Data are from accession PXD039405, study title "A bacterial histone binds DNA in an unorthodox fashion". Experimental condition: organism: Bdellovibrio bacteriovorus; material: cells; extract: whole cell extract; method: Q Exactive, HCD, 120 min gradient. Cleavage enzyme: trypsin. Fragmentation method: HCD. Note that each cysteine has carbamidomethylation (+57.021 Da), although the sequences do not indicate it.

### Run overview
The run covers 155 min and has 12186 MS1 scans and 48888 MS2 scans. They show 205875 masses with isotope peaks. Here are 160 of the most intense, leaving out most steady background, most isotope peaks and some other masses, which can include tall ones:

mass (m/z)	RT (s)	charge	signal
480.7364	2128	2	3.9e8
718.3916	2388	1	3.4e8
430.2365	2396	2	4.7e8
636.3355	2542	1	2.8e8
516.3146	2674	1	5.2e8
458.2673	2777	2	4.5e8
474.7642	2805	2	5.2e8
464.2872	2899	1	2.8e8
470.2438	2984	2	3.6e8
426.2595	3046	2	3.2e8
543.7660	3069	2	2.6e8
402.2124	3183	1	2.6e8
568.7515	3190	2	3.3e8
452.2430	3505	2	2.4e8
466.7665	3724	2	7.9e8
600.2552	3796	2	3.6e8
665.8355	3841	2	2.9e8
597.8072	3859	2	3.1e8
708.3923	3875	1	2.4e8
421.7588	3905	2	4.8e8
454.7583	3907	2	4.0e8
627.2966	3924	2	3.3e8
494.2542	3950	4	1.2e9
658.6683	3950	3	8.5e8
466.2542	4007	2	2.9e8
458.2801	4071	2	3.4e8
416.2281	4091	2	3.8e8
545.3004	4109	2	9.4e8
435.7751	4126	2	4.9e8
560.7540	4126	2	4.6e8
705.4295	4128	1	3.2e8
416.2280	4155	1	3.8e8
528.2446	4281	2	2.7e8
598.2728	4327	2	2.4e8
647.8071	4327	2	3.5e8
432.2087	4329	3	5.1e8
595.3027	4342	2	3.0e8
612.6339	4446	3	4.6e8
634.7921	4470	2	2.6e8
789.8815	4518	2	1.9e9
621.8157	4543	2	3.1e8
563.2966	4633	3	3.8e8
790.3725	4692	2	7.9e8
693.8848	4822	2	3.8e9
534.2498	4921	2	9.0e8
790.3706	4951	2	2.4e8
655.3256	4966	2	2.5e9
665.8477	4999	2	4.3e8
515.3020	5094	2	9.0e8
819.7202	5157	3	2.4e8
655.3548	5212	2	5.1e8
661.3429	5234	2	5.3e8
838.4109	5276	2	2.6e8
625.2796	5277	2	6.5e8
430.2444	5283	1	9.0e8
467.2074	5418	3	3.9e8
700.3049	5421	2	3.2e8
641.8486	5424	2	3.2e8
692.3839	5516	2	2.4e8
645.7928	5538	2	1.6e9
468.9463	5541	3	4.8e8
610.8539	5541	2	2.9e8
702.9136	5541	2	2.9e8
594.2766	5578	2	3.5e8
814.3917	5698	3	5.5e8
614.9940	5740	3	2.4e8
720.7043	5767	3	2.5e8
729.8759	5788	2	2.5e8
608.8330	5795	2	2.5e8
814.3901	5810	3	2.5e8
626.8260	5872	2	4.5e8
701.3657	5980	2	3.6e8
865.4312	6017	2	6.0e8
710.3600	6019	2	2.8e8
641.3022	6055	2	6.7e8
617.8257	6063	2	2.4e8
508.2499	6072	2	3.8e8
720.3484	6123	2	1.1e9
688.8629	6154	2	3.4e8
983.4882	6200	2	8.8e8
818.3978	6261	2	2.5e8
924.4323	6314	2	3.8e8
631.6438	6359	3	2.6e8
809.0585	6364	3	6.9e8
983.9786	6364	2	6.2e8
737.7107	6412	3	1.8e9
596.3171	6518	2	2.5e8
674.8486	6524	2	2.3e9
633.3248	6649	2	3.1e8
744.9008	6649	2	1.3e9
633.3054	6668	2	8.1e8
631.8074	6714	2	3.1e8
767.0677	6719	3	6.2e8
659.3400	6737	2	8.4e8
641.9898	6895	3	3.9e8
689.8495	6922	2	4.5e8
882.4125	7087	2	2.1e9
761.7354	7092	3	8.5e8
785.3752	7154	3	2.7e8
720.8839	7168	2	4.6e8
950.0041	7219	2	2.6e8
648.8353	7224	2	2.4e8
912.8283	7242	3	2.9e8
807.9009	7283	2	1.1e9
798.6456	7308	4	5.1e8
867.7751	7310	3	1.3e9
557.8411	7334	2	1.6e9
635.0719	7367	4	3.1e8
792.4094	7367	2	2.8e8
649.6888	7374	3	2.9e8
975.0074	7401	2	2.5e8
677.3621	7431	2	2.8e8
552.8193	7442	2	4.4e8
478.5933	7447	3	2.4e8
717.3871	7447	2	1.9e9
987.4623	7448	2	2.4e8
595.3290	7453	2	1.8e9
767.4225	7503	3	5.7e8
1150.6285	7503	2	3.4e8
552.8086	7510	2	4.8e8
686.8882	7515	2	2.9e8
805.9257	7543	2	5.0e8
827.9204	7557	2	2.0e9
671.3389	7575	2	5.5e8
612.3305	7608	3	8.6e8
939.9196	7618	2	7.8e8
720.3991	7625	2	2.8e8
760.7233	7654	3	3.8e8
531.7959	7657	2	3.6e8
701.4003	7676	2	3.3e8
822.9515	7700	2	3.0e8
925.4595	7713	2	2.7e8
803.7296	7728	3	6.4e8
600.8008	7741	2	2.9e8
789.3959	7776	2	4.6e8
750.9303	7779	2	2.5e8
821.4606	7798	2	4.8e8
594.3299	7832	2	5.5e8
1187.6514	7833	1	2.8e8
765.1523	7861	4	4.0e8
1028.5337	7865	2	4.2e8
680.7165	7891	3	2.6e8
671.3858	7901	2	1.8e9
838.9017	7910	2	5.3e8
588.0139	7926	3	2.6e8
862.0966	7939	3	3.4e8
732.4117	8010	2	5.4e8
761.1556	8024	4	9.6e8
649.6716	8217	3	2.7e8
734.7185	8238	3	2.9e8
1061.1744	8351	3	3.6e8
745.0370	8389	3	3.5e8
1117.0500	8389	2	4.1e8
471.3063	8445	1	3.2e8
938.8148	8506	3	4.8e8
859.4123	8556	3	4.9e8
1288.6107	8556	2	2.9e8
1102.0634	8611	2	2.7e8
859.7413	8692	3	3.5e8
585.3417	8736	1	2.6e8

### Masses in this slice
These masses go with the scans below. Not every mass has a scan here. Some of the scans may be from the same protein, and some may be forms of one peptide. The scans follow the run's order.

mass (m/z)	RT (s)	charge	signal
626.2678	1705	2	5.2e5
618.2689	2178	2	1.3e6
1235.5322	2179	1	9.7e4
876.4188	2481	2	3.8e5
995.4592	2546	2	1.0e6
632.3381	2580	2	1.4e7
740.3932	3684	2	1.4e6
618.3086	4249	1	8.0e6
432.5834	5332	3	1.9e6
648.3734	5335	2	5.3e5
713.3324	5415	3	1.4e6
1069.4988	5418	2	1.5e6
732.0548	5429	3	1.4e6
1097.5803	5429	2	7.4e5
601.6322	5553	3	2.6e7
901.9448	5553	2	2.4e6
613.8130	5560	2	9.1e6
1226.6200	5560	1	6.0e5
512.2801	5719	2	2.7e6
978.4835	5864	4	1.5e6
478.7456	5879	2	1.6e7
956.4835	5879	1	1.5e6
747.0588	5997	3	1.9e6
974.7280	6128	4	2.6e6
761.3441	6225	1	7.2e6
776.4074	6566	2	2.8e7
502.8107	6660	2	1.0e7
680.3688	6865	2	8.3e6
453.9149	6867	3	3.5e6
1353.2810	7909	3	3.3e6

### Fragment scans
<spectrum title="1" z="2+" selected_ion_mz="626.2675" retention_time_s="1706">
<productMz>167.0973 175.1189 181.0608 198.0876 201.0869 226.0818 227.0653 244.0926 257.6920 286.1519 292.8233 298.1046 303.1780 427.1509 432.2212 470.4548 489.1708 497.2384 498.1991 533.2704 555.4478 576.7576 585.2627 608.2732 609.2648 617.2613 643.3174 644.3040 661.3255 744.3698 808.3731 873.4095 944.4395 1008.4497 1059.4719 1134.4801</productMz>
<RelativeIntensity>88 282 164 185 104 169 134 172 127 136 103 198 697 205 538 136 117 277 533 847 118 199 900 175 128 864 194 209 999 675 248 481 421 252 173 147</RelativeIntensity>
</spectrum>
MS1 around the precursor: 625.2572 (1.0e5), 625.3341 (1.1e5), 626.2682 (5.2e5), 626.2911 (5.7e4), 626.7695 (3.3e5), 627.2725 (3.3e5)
Top hit: QDAEM[Oxidation]QTEQR (confidence 99%)
Fragment assignments: y1 = 175.1189 | internal AE = 201.0869 | b2-H2O = 226.0818 | b2-NH3 = 227.0653 | b2 = 244.0926 | y2-NH3 = 286.1519 | b3-NH3 = 298.1046 | y2 = 303.1780 | b4-NH3 = 427.1509 | y3 = 432.2212 | y4 = 533.2704 | prec-H2O^2 = 617.2613 | y5-H2O = 643.3174 | y5-NH3 = 644.3040 | y5 = 661.3255 | y6-CH4SO = 744.3698 | y6 = 808.3731 | y7-CH4SO = 873.4095 | y8-CH4SO = 944.4395 | y8 = 1008.4497 | y9-CH4SO = 1059.4719

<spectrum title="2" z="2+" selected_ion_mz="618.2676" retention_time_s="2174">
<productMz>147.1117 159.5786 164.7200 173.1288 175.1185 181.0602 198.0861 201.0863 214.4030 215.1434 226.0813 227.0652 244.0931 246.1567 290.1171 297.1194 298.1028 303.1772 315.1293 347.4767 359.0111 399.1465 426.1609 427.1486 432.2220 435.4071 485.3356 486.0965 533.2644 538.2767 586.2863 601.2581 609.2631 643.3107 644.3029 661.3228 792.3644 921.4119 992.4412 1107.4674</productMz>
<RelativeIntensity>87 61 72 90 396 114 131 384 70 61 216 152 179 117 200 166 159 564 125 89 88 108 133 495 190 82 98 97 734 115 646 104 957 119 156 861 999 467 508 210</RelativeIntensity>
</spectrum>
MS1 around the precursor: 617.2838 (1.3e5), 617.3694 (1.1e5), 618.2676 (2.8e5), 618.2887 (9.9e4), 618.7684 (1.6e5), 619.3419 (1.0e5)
Compared with scan 1, this peptide measures about 16.00 Da lighter. Recurring here: scan 1's b2, y1, y2, y3, y4 and y5. Moved by the same mass: scan 1's y6 to 792.3644, y8 to 992.4412.
Top hit: QDAEMQTEQR (confidence 99%)
Fragment assignments: y1 = 175.1185 | internal AE = 201.0863 | b2-H2O = 226.0813 | b2-NH3 = 227.0652 | b2 = 244.0931 | b3-H2O = 297.1194 | b3-NH3 = 298.1028 | y2 = 303.1772 | b3 = 315.1293 | b4-H2O = 426.1609 | b4-NH3 = 427.1486 | y3 = 432.2220 | y4 = 533.2644 | prec-H2O^2 = 609.2631 | y5-H2O = 643.3107 | y5-NH3 = 644.3029 | y5 = 661.3228 | y6 = 792.3644 | y7 = 921.4119 | y8 = 992.4412 | y9 = 1107.4674

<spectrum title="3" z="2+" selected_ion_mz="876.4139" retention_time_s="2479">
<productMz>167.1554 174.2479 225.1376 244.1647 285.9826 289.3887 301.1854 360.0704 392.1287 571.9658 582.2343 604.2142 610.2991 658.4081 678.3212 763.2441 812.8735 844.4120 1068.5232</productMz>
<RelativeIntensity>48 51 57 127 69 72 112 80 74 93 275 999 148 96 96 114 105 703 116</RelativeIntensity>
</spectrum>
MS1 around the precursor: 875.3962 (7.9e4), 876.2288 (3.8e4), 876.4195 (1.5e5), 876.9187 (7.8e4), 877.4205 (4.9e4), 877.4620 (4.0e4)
Top hit: unidentified

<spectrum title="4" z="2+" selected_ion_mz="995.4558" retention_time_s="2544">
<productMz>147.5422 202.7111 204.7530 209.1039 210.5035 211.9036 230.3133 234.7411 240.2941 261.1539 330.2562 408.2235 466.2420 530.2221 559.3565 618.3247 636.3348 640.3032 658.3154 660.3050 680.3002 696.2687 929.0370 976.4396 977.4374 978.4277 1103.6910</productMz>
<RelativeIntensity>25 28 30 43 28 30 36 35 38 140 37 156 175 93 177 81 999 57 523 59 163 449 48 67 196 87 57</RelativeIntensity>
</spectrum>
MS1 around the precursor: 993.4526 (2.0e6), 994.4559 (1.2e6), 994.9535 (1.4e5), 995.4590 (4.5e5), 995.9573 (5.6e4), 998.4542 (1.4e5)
Top hit: unknown

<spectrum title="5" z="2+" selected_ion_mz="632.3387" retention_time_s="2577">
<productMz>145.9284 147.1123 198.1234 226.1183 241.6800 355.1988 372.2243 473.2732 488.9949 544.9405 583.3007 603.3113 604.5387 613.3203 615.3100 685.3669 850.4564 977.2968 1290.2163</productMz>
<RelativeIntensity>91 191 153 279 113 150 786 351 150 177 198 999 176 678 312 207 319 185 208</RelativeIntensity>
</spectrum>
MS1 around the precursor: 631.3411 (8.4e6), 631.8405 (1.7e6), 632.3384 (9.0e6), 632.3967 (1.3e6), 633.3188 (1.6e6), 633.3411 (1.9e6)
Top hit: none found

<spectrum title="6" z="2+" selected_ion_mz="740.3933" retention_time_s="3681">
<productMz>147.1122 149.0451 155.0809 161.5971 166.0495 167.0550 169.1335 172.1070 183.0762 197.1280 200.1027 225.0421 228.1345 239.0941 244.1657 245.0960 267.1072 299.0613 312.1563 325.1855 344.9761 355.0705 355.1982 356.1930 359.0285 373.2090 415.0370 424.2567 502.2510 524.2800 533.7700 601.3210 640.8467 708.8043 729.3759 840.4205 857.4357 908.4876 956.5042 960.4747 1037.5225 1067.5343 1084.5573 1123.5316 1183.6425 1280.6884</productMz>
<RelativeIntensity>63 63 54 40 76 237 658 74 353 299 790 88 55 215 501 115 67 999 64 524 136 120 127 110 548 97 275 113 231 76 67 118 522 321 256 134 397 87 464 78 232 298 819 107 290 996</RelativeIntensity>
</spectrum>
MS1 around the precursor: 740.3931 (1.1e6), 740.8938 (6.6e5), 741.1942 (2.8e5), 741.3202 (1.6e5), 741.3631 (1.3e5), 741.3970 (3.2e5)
Top hit: AQPVQVQQVEEPK (confidence 99%)
Fragment assignments: y1 = 147.1122 | internal PV-CO = 169.1335 | a2 = 172.1070 | b2-NH3 = 183.0762 | internal PV = 197.1280 | b2 = 200.1027 | internal VQ = 228.1345 | y2 = 244.1657 | internal QPV = 325.1855 | y3-H2O = 355.1982 | y6-H2O^2 = 356.1930 | y3 = 373.2090 | internal PVQV = 424.2567 | y4 = 502.2510 | b5 = 524.2800 | y5 = 601.3210 | y11^2 = 640.8467 | y6 = 729.3759 | y7-NH3 = 840.4205 | y7 = 857.4357 | y8 = 956.5042 | y9-NH3 = 1067.5343 | y9 = 1084.5573 | y10 = 1183.6425 | y11 = 1280.6884

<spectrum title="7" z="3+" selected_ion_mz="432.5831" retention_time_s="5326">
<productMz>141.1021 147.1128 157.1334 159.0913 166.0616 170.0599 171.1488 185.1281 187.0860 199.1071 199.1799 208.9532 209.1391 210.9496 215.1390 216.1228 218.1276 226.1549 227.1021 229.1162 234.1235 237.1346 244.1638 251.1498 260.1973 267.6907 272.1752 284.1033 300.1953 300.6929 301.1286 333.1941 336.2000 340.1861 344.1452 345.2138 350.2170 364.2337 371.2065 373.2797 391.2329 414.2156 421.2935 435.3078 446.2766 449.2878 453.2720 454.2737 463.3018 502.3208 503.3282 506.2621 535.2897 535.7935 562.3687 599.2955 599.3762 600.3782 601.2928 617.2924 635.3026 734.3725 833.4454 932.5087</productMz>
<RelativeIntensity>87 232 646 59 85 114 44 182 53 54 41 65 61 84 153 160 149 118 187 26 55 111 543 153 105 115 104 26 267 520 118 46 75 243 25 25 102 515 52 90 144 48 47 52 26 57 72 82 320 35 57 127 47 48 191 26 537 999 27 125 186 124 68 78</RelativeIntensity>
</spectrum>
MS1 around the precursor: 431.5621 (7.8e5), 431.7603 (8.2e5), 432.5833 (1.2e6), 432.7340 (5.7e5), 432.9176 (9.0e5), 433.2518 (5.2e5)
Top hit: IIHVVVEDFPK (confidence 99%)
Fragment assignments: y1 = 147.1128 | a2 = 199.1799 | y2-H2O = 226.1549 | y2 = 244.1638 | internal HVV = 336.2000 | internal VED = 344.1452 | internal IHV = 350.2170 | b3 = 364.2337 | y3 = 391.2329 | a4 = 435.3078 | internal IHVV = 449.2878 | b4 = 463.3018 | y4 = 506.2621 | y9^2 = 535.2897 | y9^2 M+1 = 535.7935 | b5 = 562.3687 | y5-H2O = 617.2924 | y5 = 635.3026 | y6 = 734.3725 | y7 = 833.4454 | y8 = 932.5087

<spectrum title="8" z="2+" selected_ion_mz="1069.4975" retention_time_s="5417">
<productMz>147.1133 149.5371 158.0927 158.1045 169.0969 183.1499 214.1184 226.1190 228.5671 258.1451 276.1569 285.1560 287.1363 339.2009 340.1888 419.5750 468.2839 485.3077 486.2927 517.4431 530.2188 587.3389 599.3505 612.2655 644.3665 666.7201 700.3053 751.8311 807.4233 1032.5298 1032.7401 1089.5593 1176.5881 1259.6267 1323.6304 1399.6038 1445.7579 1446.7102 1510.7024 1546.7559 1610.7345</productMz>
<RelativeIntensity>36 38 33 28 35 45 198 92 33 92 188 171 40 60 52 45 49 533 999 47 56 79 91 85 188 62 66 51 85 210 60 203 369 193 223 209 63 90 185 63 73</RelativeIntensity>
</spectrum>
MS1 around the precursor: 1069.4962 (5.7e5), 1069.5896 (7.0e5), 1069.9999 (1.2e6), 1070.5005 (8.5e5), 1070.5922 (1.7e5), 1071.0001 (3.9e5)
Top hit: VNAENTWM[Oxidation]SGPQYGTPIEK (confidence 99%)
Fragment assignments: y1 = 147.1133 | b2 = 214.1184 | internal PQ = 226.1190 | y2-H2O = 258.1451 | y2 = 276.1569 | b3 = 285.1560 | internal PIE = 340.1888 | y4-H2O = 468.2839 | y4 = 486.2927 | y5 = 587.3389 | b6-NH3 = 612.2655 | y6 = 644.3665 | y7 = 807.4233 | y9 = 1032.5298 | y10 = 1089.5593 | y11 = 1176.5881 | y12-CH4SO = 1259.6267 | y12 = 1323.6304 | y14-CH4SO = 1546.7559 | y14 = 1610.7345

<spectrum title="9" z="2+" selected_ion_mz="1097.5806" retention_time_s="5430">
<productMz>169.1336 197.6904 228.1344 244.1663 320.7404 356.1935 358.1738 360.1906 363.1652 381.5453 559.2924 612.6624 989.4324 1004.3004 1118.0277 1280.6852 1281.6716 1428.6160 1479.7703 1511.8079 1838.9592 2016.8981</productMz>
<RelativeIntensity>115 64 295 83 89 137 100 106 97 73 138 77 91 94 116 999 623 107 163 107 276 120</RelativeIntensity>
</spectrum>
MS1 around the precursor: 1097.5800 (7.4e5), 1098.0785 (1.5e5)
Top hit: VQQPVYAQPVQVQQVEEPK (confidence 90%)
Fragment assignments: b2 = 228.1344 | y2 = 244.1663 | b3 = 356.1935 | internal PVY = 360.1906 | internal YAQ = 363.1652 | y11 = 1280.6852 | y13 = 1479.7703 | y16 = 1838.9592

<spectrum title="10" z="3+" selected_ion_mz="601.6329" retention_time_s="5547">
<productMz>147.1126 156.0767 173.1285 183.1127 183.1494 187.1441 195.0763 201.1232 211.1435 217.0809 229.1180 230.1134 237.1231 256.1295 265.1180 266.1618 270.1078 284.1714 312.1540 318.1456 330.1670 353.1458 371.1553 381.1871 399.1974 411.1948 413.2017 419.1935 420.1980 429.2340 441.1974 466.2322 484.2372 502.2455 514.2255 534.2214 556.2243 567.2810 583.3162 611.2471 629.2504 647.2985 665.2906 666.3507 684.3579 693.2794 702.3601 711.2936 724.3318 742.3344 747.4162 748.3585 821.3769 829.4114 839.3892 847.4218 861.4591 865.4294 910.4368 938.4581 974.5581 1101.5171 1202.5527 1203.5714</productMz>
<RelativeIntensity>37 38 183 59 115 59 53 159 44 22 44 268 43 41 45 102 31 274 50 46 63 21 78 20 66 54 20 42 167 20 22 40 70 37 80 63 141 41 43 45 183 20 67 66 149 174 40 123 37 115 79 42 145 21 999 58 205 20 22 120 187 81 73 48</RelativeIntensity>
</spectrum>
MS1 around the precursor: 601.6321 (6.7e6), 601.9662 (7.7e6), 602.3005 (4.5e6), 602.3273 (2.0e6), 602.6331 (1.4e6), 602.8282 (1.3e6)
Top hit: VTLDTATYVPIDDDHK (confidence 99%)
Fragment assignments: y1 = 147.1126 | a2 = 173.1285 | b2-H2O = 183.1127 | internal PI-CO = 183.1494 | b2 = 201.1232 | internal PI = 211.1435 | internal DT = 217.0809 | internal LD = 229.1180 | internal TY-CO = 237.1231 | internal TY = 265.1180 | y2-H2O = 266.1618 | y2 = 284.1714 | internal TLD-H2O = 312.1540 | internal TLD = 330.1670 | y3-H2O = 381.1871 | y3 = 399.1974 | y7-H2O^2 = 411.1948 | y7^2 = 420.1980 | b4 = 429.2340 | internal PIDD = 441.1974 | y4 = 514.2255 | internal PIDDD = 556.2243 | y5-H2O = 611.2471 | y5 = 629.2504 | b7-H2O = 684.3579 | internal PIDDDH = 693.2794 | b7 = 702.3601 | y6-H2O = 724.3318 | y6 = 742.3344 | y7-H2O = 821.3769 | y7 = 839.3892 | b8-H2O = 847.4218 | b8 = 865.4294 | y8 = 938.4581 | y9 = 1101.5171

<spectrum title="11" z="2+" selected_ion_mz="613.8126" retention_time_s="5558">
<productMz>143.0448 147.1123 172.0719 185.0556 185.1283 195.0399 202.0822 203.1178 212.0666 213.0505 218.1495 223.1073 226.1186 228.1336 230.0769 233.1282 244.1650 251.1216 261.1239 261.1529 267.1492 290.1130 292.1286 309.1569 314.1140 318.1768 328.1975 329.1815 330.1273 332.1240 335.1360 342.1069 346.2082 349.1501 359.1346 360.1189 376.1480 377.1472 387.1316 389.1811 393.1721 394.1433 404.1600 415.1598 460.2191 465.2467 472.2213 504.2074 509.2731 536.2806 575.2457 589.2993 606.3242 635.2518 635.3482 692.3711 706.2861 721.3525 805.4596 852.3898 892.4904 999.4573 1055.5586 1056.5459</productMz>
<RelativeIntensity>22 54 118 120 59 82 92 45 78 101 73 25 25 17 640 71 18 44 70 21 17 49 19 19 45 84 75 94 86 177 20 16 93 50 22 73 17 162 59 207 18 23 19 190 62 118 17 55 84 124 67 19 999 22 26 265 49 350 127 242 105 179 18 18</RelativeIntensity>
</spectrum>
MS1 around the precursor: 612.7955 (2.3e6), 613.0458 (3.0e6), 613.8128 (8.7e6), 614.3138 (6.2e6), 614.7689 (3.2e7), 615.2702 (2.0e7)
Top hit: GNYSLGVAFGNK (confidence 99%)
Fragment assignments: y1 = 147.1123 | b2 = 172.0719 | y2 = 261.1529 | y3 = 318.1768 | b3 = 335.1360 | b4-H2O = 404.1600 | y4 = 465.2467 | y5 = 536.2806 | b6-NH3 = 575.2457 | y6 = 635.3482 | y7 = 692.3711 | y8 = 805.4596 | y9 = 892.4904 | y10 = 1055.5586
Further peaks fit a co-eluting peptide: DNFMDPYQAK, 2+, precursor 614.77. Ions: y2 = 218.1495 | b2 = 230.0769 | y3 = 346.2082 | b3 = 377.1472 | y4 = 509.2731 | y5 = 606.3242 | y6 = 721.3525 | y7 = 852.3898 | y8 = 999.4573

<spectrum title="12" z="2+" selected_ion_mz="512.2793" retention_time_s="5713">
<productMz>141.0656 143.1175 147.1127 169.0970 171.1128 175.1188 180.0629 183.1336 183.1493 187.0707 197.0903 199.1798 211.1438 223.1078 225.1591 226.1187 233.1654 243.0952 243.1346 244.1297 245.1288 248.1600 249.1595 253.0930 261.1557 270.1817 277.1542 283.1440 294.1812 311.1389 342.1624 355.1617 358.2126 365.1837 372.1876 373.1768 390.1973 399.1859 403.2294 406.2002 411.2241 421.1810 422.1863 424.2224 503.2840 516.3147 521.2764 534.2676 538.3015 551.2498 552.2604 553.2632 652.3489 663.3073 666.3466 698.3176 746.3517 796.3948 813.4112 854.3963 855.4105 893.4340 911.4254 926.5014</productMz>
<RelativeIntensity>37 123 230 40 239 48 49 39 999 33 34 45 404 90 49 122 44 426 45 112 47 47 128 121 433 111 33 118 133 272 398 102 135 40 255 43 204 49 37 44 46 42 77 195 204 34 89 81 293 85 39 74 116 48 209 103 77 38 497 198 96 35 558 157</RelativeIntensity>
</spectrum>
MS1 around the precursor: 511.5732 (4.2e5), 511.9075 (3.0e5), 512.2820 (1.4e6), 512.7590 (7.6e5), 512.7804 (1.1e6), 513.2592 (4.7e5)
Top hit: PLFYIENK (confidence 99%)
Fragment assignments: y1 = 147.1127 | a2 = 183.1493 | b2 = 211.1438 | internal IE = 243.1346 | y2-NH3 = 244.1297 | internal YI-CO = 249.1595 | y2 = 261.1557 | internal YI = 277.1542 | internal FY-CO = 283.1440 | internal FY = 311.1389 | b3 = 358.2126 | y3-H2O = 372.1876 | y3 = 390.1973 | internal YIE = 406.2002 | internal LFY = 424.2224 | y4 = 503.2840 | b4 = 521.2764 | internal FYIE = 553.2632 | y5 = 666.3466 | y6-NH3 = 796.3948 | y6 = 813.4112 | y7 = 926.5014

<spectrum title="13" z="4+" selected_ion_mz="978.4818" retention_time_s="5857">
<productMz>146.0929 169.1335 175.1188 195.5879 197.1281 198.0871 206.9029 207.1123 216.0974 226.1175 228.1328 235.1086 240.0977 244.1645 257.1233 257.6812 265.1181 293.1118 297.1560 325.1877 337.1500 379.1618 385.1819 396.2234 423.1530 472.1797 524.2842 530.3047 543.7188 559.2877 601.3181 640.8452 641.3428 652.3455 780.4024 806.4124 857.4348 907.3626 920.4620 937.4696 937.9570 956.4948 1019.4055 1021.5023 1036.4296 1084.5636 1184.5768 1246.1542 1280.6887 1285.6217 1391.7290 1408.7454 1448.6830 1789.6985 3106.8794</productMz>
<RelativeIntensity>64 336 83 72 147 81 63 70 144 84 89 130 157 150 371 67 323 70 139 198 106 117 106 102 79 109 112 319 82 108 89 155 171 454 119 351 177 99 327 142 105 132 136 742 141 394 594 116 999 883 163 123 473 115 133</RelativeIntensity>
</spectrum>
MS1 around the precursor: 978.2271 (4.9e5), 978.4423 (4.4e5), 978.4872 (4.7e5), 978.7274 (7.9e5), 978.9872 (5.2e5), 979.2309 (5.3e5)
Top hit: FNQM[Oxidation]NEQQQQQPQAVQQPVYAQPVQVQQVEEPK as its M+1 isotope (confidence 80%); else another sequence or form (confidence 20%)
Fragment assignments: y2 = 244.1645 | internal PQA = 297.1560 | internal QPV = 325.1877 | internal QQQ = 385.1819 | internal PQAV = 396.2234 | internal PQAVQ = 524.2842 | internal PVYAQ = 559.2877 | y5 = 601.3181 | y11^2 = 640.8452 | y11^2 M+1 = 641.3428 | internal PQAVQQ = 652.3455 | y7 = 857.4348 | y8 = 956.4948 | b8-NH3 = 1019.4055 | b8 = 1036.4296 | y9 = 1084.5636 | y11 = 1280.6887 | y12-NH3 = 1391.7290 | y12 = 1408.7454

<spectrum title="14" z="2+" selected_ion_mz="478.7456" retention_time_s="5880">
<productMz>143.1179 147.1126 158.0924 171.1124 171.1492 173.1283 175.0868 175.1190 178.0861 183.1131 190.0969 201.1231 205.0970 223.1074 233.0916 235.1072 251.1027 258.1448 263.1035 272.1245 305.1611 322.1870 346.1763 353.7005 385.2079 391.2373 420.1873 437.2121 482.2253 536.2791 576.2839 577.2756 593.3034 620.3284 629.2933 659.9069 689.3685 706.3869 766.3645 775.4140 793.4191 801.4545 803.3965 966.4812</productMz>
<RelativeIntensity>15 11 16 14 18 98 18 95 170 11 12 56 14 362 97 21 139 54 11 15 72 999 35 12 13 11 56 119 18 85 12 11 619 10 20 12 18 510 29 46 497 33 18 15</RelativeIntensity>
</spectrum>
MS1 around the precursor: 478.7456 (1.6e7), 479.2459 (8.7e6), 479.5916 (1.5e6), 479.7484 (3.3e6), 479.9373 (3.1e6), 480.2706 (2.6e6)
Top hit: YSLGVDFR (confidence 99%)
Fragment assignments: internal LG-CO = 143.1179 | y1-NH3 = 158.0924 | internal LG = 171.1124 | internal SL-CO = 173.1283 | y1 = 175.1190 | internal SL-H2O = 183.1131 | internal SL = 201.1231 | a2 = 223.1074 | b2-H2O = 233.0916 | internal DF-CO = 235.1072 | b2 = 251.1027 | internal SLG = 258.1448 | internal DF = 263.1035 | internal GVD = 272.1245 | y2-NH3 = 305.1611 | y2 = 322.1870 | b3-H2O = 346.1763 | y6^2 = 353.7005 | internal LGVD = 385.2079 | y3-NH3 = 420.1873 | y3 = 437.2121 | y4 = 536.2791 | y5 = 593.3034 | y6 = 706.3869 | y7-H2O = 775.4140 | y7 = 793.4191

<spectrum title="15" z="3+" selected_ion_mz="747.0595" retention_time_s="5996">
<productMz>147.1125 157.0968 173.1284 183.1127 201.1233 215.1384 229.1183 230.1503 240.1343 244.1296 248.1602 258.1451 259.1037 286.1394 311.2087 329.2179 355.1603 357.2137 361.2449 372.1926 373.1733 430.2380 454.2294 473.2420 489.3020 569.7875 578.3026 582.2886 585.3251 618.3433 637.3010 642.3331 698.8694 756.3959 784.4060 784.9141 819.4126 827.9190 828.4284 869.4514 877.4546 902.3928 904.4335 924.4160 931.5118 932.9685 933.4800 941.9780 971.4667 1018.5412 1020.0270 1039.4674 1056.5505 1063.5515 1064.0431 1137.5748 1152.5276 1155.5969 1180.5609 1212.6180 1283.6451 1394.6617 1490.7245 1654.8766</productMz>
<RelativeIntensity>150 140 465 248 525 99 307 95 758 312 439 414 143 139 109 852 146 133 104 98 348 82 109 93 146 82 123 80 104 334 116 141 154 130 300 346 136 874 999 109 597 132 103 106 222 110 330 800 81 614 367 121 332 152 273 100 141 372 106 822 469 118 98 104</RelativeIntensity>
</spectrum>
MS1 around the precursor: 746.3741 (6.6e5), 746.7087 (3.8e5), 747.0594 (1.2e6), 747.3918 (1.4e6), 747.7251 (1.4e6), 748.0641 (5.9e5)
Top hit: LSGVEVSGNLAGHSAEIEQLTK (confidence 99%)
Fragment assignments: y1 = 147.1125 | internal GV = 157.0968 | a2 = 173.1284 | b2-H2O = 183.1127 | b2 = 201.1233 | internal LT = 215.1384 | internal VE = 229.1183 | a3 = 230.1503 | b3-H2O = 240.1343 | internal SGV = 244.1296 | y2 = 248.1602 | b3 = 258.1451 | internal SGN = 259.1037 | internal GVE = 286.1394 | a4 = 329.2179 | b4 = 357.2137 | y3 = 361.2449 | internal SGVE = 373.1733 | y4 = 489.3020 | y10-NH3^2 = 569.7875 | y10^2 = 578.3026 | b6 = 585.3251 | y5 = 618.3433 | y12^2 = 642.3331 | y13^2 = 698.8694 | y15^2 = 784.4060 | y15^2 M+1 = 784.9141 | y16-NH3^2 = 819.4126 | y16^2 = 827.9190 | y17^2 = 877.4546 | y8 = 931.5118 | y18-H2O^2 = 932.9685 | y18^2 = 941.9780 | y9 = 1018.5412 | y20^2 = 1020.0270 | y21^2 = 1063.5515 | y10-H2O = 1137.5748 | y10 = 1155.5969 | y11 = 1212.6180 | y12 = 1283.6451 | b16-H2O = 1490.7245

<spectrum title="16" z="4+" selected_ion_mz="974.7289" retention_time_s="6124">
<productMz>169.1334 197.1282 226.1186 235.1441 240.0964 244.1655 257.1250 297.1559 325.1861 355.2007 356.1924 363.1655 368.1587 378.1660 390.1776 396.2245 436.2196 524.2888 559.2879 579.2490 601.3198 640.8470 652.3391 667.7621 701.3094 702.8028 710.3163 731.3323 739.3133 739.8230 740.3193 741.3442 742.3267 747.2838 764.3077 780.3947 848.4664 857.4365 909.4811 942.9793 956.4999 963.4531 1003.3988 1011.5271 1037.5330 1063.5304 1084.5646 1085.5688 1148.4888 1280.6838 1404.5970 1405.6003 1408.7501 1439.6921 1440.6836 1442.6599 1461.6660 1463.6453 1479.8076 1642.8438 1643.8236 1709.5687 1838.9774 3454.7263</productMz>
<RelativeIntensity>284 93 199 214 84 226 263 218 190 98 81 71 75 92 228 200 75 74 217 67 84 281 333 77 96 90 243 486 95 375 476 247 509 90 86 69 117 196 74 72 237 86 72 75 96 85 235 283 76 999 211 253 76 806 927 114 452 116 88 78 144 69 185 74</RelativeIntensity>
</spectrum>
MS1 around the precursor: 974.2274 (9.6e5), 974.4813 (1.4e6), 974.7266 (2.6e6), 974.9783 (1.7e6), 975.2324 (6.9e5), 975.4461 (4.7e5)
Top hit: FNQMNEQQQQQPQAVQQPVYAQPVQVQQVEEPK as its M+2 isotope (confidence 90%)
Fragment assignments: y2 = 244.1655 | internal PQA = 297.1559 | internal QPV = 325.1861 | y3-H2O = 355.2007 | internal VQQ = 356.1924 | internal YAQ = 363.1655 | b3 = 390.1776 | internal PQAV = 396.2245 | internal PVYAQ = 559.2879 | y5 = 601.3198 | y11^2 = 640.8470 | internal PQAVQQ = 652.3391 | b6-NH3 = 747.2838 | b6 = 764.3077 | y7 = 857.4365 | y8 = 956.4999 | b8-NH3 = 1003.3988 | y9 = 1084.5646 | y9 M+1 = 1085.5688 | b9 = 1148.4888 | y11 = 1280.6838 | b11 = 1404.5970 | b11 M+1 = 1405.6003 | y12 = 1408.7501 | y14 = 1642.8438 | y16 = 1838.9774

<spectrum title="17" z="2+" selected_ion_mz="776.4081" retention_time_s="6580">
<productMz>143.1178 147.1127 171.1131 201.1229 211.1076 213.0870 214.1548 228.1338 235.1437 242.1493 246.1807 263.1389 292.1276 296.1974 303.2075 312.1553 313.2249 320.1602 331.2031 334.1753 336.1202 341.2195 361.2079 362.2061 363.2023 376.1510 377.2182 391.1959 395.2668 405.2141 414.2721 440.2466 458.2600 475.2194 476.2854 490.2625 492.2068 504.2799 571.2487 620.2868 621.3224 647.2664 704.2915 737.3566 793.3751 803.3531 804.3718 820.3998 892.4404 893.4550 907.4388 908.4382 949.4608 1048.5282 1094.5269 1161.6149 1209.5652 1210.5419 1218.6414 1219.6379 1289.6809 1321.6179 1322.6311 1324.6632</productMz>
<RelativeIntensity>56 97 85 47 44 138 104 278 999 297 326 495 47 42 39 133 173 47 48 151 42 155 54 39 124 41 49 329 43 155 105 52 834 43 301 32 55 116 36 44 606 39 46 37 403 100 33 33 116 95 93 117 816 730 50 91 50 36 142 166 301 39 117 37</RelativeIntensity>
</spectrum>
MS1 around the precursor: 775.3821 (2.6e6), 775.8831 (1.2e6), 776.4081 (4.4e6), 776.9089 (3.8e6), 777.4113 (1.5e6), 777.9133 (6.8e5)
Top hit: YVAGIVGVGDYPDVK (confidence 99%)
Fragment assignments: internal VA-CO = 143.1178 | y1 = 147.1127 | internal VA = 171.1131 | internal PD = 213.0870 | internal VAG = 228.1338 | a2 = 235.1437 | internal AGI = 242.1493 | y2 = 246.1807 | b2 = 263.1389 | internal PDV = 312.1553 | b3 = 334.1753 | internal GDY = 336.1202 | internal VAGI = 341.2195 | y3 = 361.2079 | a4 = 363.2023 | internal DYP = 376.1510 | b4 = 391.1959 | y4-H2O = 440.2466 | y4 = 458.2600 | internal YPDV = 475.2194 | a5 = 476.2854 | b5 = 504.2799 | y5 = 621.3224 | y7 = 793.3751 | y8 = 892.4404 | y9 = 949.4608 | y10 = 1048.5282 | y11 = 1161.6149 | y12 = 1218.6414 | y12 M+1 = 1219.6379 | y13 = 1289.6809

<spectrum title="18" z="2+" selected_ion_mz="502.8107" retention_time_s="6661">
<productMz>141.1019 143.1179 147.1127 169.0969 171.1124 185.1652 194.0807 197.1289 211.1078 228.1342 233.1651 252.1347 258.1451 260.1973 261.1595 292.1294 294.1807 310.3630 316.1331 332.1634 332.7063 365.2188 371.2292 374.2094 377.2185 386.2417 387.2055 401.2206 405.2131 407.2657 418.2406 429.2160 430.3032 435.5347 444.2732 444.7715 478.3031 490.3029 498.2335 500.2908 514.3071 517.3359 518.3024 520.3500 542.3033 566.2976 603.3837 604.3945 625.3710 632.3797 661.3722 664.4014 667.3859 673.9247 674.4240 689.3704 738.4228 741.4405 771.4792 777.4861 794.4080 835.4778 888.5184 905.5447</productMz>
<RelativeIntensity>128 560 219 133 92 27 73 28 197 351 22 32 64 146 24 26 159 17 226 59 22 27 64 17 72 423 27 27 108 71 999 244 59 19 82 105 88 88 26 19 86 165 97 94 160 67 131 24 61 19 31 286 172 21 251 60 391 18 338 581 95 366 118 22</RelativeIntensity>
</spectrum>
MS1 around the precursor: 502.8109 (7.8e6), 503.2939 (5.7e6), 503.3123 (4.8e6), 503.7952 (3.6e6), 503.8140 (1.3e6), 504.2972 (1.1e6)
Top hit: VQLFSGIIK (confidence 99%)
Fragment assignments: y1 = 147.1127 | b2-NH3 = 211.1078 | b2 = 228.1342 | internal SGI = 258.1451 | y2 = 260.1973 | internal FSG = 292.1294 | y6^2 = 332.7063 | internal SGII = 371.2292 | internal LFSG = 405.2131 | y4 = 430.3032 | y8-H2O^2 = 444.2732 | y5 = 517.3359 | y6 = 664.4014 | y7 = 777.4861 | y8-NH3 = 888.5184 | y8 = 905.5447

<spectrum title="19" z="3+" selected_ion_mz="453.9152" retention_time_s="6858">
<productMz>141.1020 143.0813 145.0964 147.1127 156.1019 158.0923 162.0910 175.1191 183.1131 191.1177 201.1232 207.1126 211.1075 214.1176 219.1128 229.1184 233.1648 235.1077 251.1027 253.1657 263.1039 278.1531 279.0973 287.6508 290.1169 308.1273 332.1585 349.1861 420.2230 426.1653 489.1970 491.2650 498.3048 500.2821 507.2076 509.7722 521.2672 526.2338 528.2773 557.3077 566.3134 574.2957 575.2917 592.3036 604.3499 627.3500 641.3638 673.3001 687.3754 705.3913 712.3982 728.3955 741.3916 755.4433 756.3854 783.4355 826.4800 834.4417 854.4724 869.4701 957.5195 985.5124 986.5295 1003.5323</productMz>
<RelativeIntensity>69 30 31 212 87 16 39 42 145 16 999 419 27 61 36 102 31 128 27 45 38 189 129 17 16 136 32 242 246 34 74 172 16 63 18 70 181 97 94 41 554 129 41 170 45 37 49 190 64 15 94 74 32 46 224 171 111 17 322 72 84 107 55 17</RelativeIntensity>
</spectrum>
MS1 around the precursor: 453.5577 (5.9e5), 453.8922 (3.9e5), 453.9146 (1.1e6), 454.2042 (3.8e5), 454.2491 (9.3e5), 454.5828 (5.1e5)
Top hit: DIIREELAAAMK (confidence 99%)
Fragment assignments: internal AA = 143.0813 | y1 = 147.1127 | a2 = 201.1232 | b2-H2O = 211.1075 | internal AAA = 214.1176 | b2 = 229.1184 | y2 = 278.1531 | y3 = 349.1861 | y4 = 420.2230 | y5 = 491.2650 | b4 = 498.3048 | y9^2 = 509.7722 | internal IREE = 528.2773 | y10-H2O^2 = 557.3077 | y10^2 = 566.3134 | y6 = 604.3499 | b5 = 627.3500 | a6 = 728.3955 | b6 = 756.3854 | b7 = 869.4701
Further peaks fit a co-eluting peptide: EVYDFLATASSR, 3+, precursor 453.56. Ions: y1 = 175.1191 | b4 = 507.2076 | y5 = 521.2672 | y6 = 592.3036 | y7 = 705.3913

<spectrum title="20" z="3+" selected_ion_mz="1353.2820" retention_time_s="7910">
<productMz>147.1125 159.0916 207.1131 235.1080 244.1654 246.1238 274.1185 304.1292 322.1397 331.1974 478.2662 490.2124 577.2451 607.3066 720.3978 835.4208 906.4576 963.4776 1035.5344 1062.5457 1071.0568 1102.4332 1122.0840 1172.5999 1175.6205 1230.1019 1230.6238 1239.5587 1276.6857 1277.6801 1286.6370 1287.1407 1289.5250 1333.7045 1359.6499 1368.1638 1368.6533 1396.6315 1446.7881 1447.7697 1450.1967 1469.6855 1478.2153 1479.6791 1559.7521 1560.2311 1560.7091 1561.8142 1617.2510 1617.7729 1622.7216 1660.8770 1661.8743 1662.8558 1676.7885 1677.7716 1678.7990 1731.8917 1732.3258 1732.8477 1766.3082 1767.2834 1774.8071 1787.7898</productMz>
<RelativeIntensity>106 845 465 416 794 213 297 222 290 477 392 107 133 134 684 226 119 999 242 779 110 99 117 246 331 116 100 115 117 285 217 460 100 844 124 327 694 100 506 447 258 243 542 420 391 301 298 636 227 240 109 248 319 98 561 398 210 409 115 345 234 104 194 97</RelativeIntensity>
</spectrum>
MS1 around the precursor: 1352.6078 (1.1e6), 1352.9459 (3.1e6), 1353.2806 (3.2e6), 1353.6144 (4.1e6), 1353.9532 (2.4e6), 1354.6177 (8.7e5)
Top hit: SFSWSNDNYGYYNDTTANSHAVDIGTIVGADLEFSPK as its M+2 isotope (confidence 95%)
Fragment assignments: y1 = 147.1125 | imm W = 159.0916 | a2 = 207.1131 | b2 = 235.1080 | y2 = 244.1654 | internal SW-CO = 246.1238 | internal SW = 274.1185 | b3-H2O = 304.1292 | b3 = 322.1397 | y3 = 331.1974 | y4 = 478.2662 | b4-H2O = 490.2124 | b5-H2O = 577.2451 | y5 = 607.3066 | y6 = 720.3978 | y7 = 835.4208 | y8 = 906.4576 | y9 = 963.4776 | y20^2 = 1035.5344 | y10 = 1062.5457 | y21^2 = 1071.0568 | y11 = 1175.6205 | y12 = 1276.6857 | y12 M+1 = 1277.6801 | y25^2 = 1286.6370 | y25^2 M+1 = 1287.1407 | y13 = 1333.7045 | y26-NH3^2 = 1359.6499 | y26^2 = 1368.1638 | y14 = 1446.7881 | y28-NH3^2 = 1469.6855 | y28^2 = 1478.2153 | y29^2 = 1559.7521 | y15 = 1561.8142 | y16 = 1660.8770 | y16 M+1 = 1661.8743 | y33-NH3^2 = 1766.3082 | y33^2 = 1774.8071

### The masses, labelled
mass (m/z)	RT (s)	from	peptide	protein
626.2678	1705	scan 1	QDAEM[Oxidation]QTEQR	Outer membrane protein beta-barrel domain-containing protein (Q6MMT1)
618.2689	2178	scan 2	QDAEMQTEQR	Outer membrane protein beta-barrel domain-containing protein (Q6MMT1)
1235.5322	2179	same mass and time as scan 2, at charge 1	QDAEMQTEQR	Outer membrane protein beta-barrel domain-containing protein (Q6MMT1)
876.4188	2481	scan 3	unknown	-
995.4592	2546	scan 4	unknown	-
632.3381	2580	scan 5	unknown	-
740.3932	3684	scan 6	AQPVQVQQVEEPK	Outer membrane protein beta-barrel domain-containing protein (Q6MMT1)
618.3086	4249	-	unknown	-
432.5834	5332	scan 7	IIHVVVEDFPK	Putative N-acetylglucosaminyltransferase (Q6MMG0)
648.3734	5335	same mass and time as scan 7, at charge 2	IIHVVVEDFPK	Putative N-acetylglucosaminyltransferase (Q6MMG0)
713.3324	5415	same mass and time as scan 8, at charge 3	VNAENTWM[Oxidation]SGPQYGTPIEK	Outer membrane protein beta-barrel domain-containing protein (Q6MMT1)
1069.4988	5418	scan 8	VNAENTWM[Oxidation]SGPQYGTPIEK	Outer membrane protein beta-barrel domain-containing protein (Q6MMT1)
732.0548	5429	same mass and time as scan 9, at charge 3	VQQPVYAQPVQVQQVEEPK	Outer membrane protein beta-barrel domain-containing protein (Q6MMT1)
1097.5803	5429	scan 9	VQQPVYAQPVQVQQVEEPK	Outer membrane protein beta-barrel domain-containing protein (Q6MMT1)
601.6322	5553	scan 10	VTLDTATYVPIDDDHK	bamA
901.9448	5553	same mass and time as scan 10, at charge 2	VTLDTATYVPIDDDHK	bamA
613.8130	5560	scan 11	GNYSLGVAFGNK	Outer membrane protein beta-barrel domain-containing protein (Q6MMT1)
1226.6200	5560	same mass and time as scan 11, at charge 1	GNYSLGVAFGNK	Outer membrane protein beta-barrel domain-containing protein (Q6MMT1)
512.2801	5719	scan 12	PLFYIENK	Putative N-acetylglucosaminyltransferase (Q6MMG0)
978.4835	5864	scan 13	FNQM[Oxidation]NEQQQQQPQAVQQPVYAQPVQVQQVEEPK as its M+1 isotope (uncertain)	Outer membrane protein beta-barrel domain-containing protein (Q6MMT1), if the peptide is right
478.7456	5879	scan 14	YSLGVDFR	Outer membrane protein beta-barrel domain-containing protein (Q6MMT1)
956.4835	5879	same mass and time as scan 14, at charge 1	YSLGVDFR	Outer membrane protein beta-barrel domain-containing protein (Q6MMT1)
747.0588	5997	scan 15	LSGVEVSGNLAGHSAEIEQLTK	bamA
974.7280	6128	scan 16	FNQMNEQQQQQPQAVQQPVYAQPVQVQQVEEPK as its M+2 isotope	Outer membrane protein beta-barrel domain-containing protein (Q6MMT1)
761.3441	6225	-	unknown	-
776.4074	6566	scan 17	YVAGIVGVGDYPDVK	Outer membrane protein beta-barrel domain-containing protein (Q6MMT1)
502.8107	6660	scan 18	VQLFSGIIK	Outer membrane protein beta-barrel domain-containing protein (Q6MMT1)
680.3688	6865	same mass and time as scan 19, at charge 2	DIIREELAAAMK	Outer membrane protein beta-barrel domain-containing protein (Q6MMT1)
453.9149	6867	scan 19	DIIREELAAAMK	Outer membrane protein beta-barrel domain-containing protein (Q6MMT1)
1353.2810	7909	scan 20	SFSWSNDNYGYYNDTTANSHAVDIGTIVGADLEFSPK as its M+2 isotope	Outer membrane protein beta-barrel domain-containing protein (Q6MMT1)

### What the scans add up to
- Scans 1, 2, 6, 8, 9, 11, 14, 16, 17, 18, 19 and 20: 11 peptides of Outer membrane protein beta-barrel domain-containing protein (Bd1542, Q6MMT1). These scans cover residues 106-115, 140-172, 177-188, 202-216, 220-231, 292-300, 313-357 and 366-384 of its 398 residues. Scan 13 may belong here too.
- Scans 7 and 12: 2 peptides of Putative N-acetylglucosaminyltransferase (Bd1672, Q6MMG0). These scans cover residues 44-51 and 61-71 of its 275 residues.
- Scans 10 and 15: 2 peptides of Outer membrane protein assembly factor BamA (bamA, P0A942, Escherichia coli). These scans cover residues 268-289 and 611-626 of its 810 residues.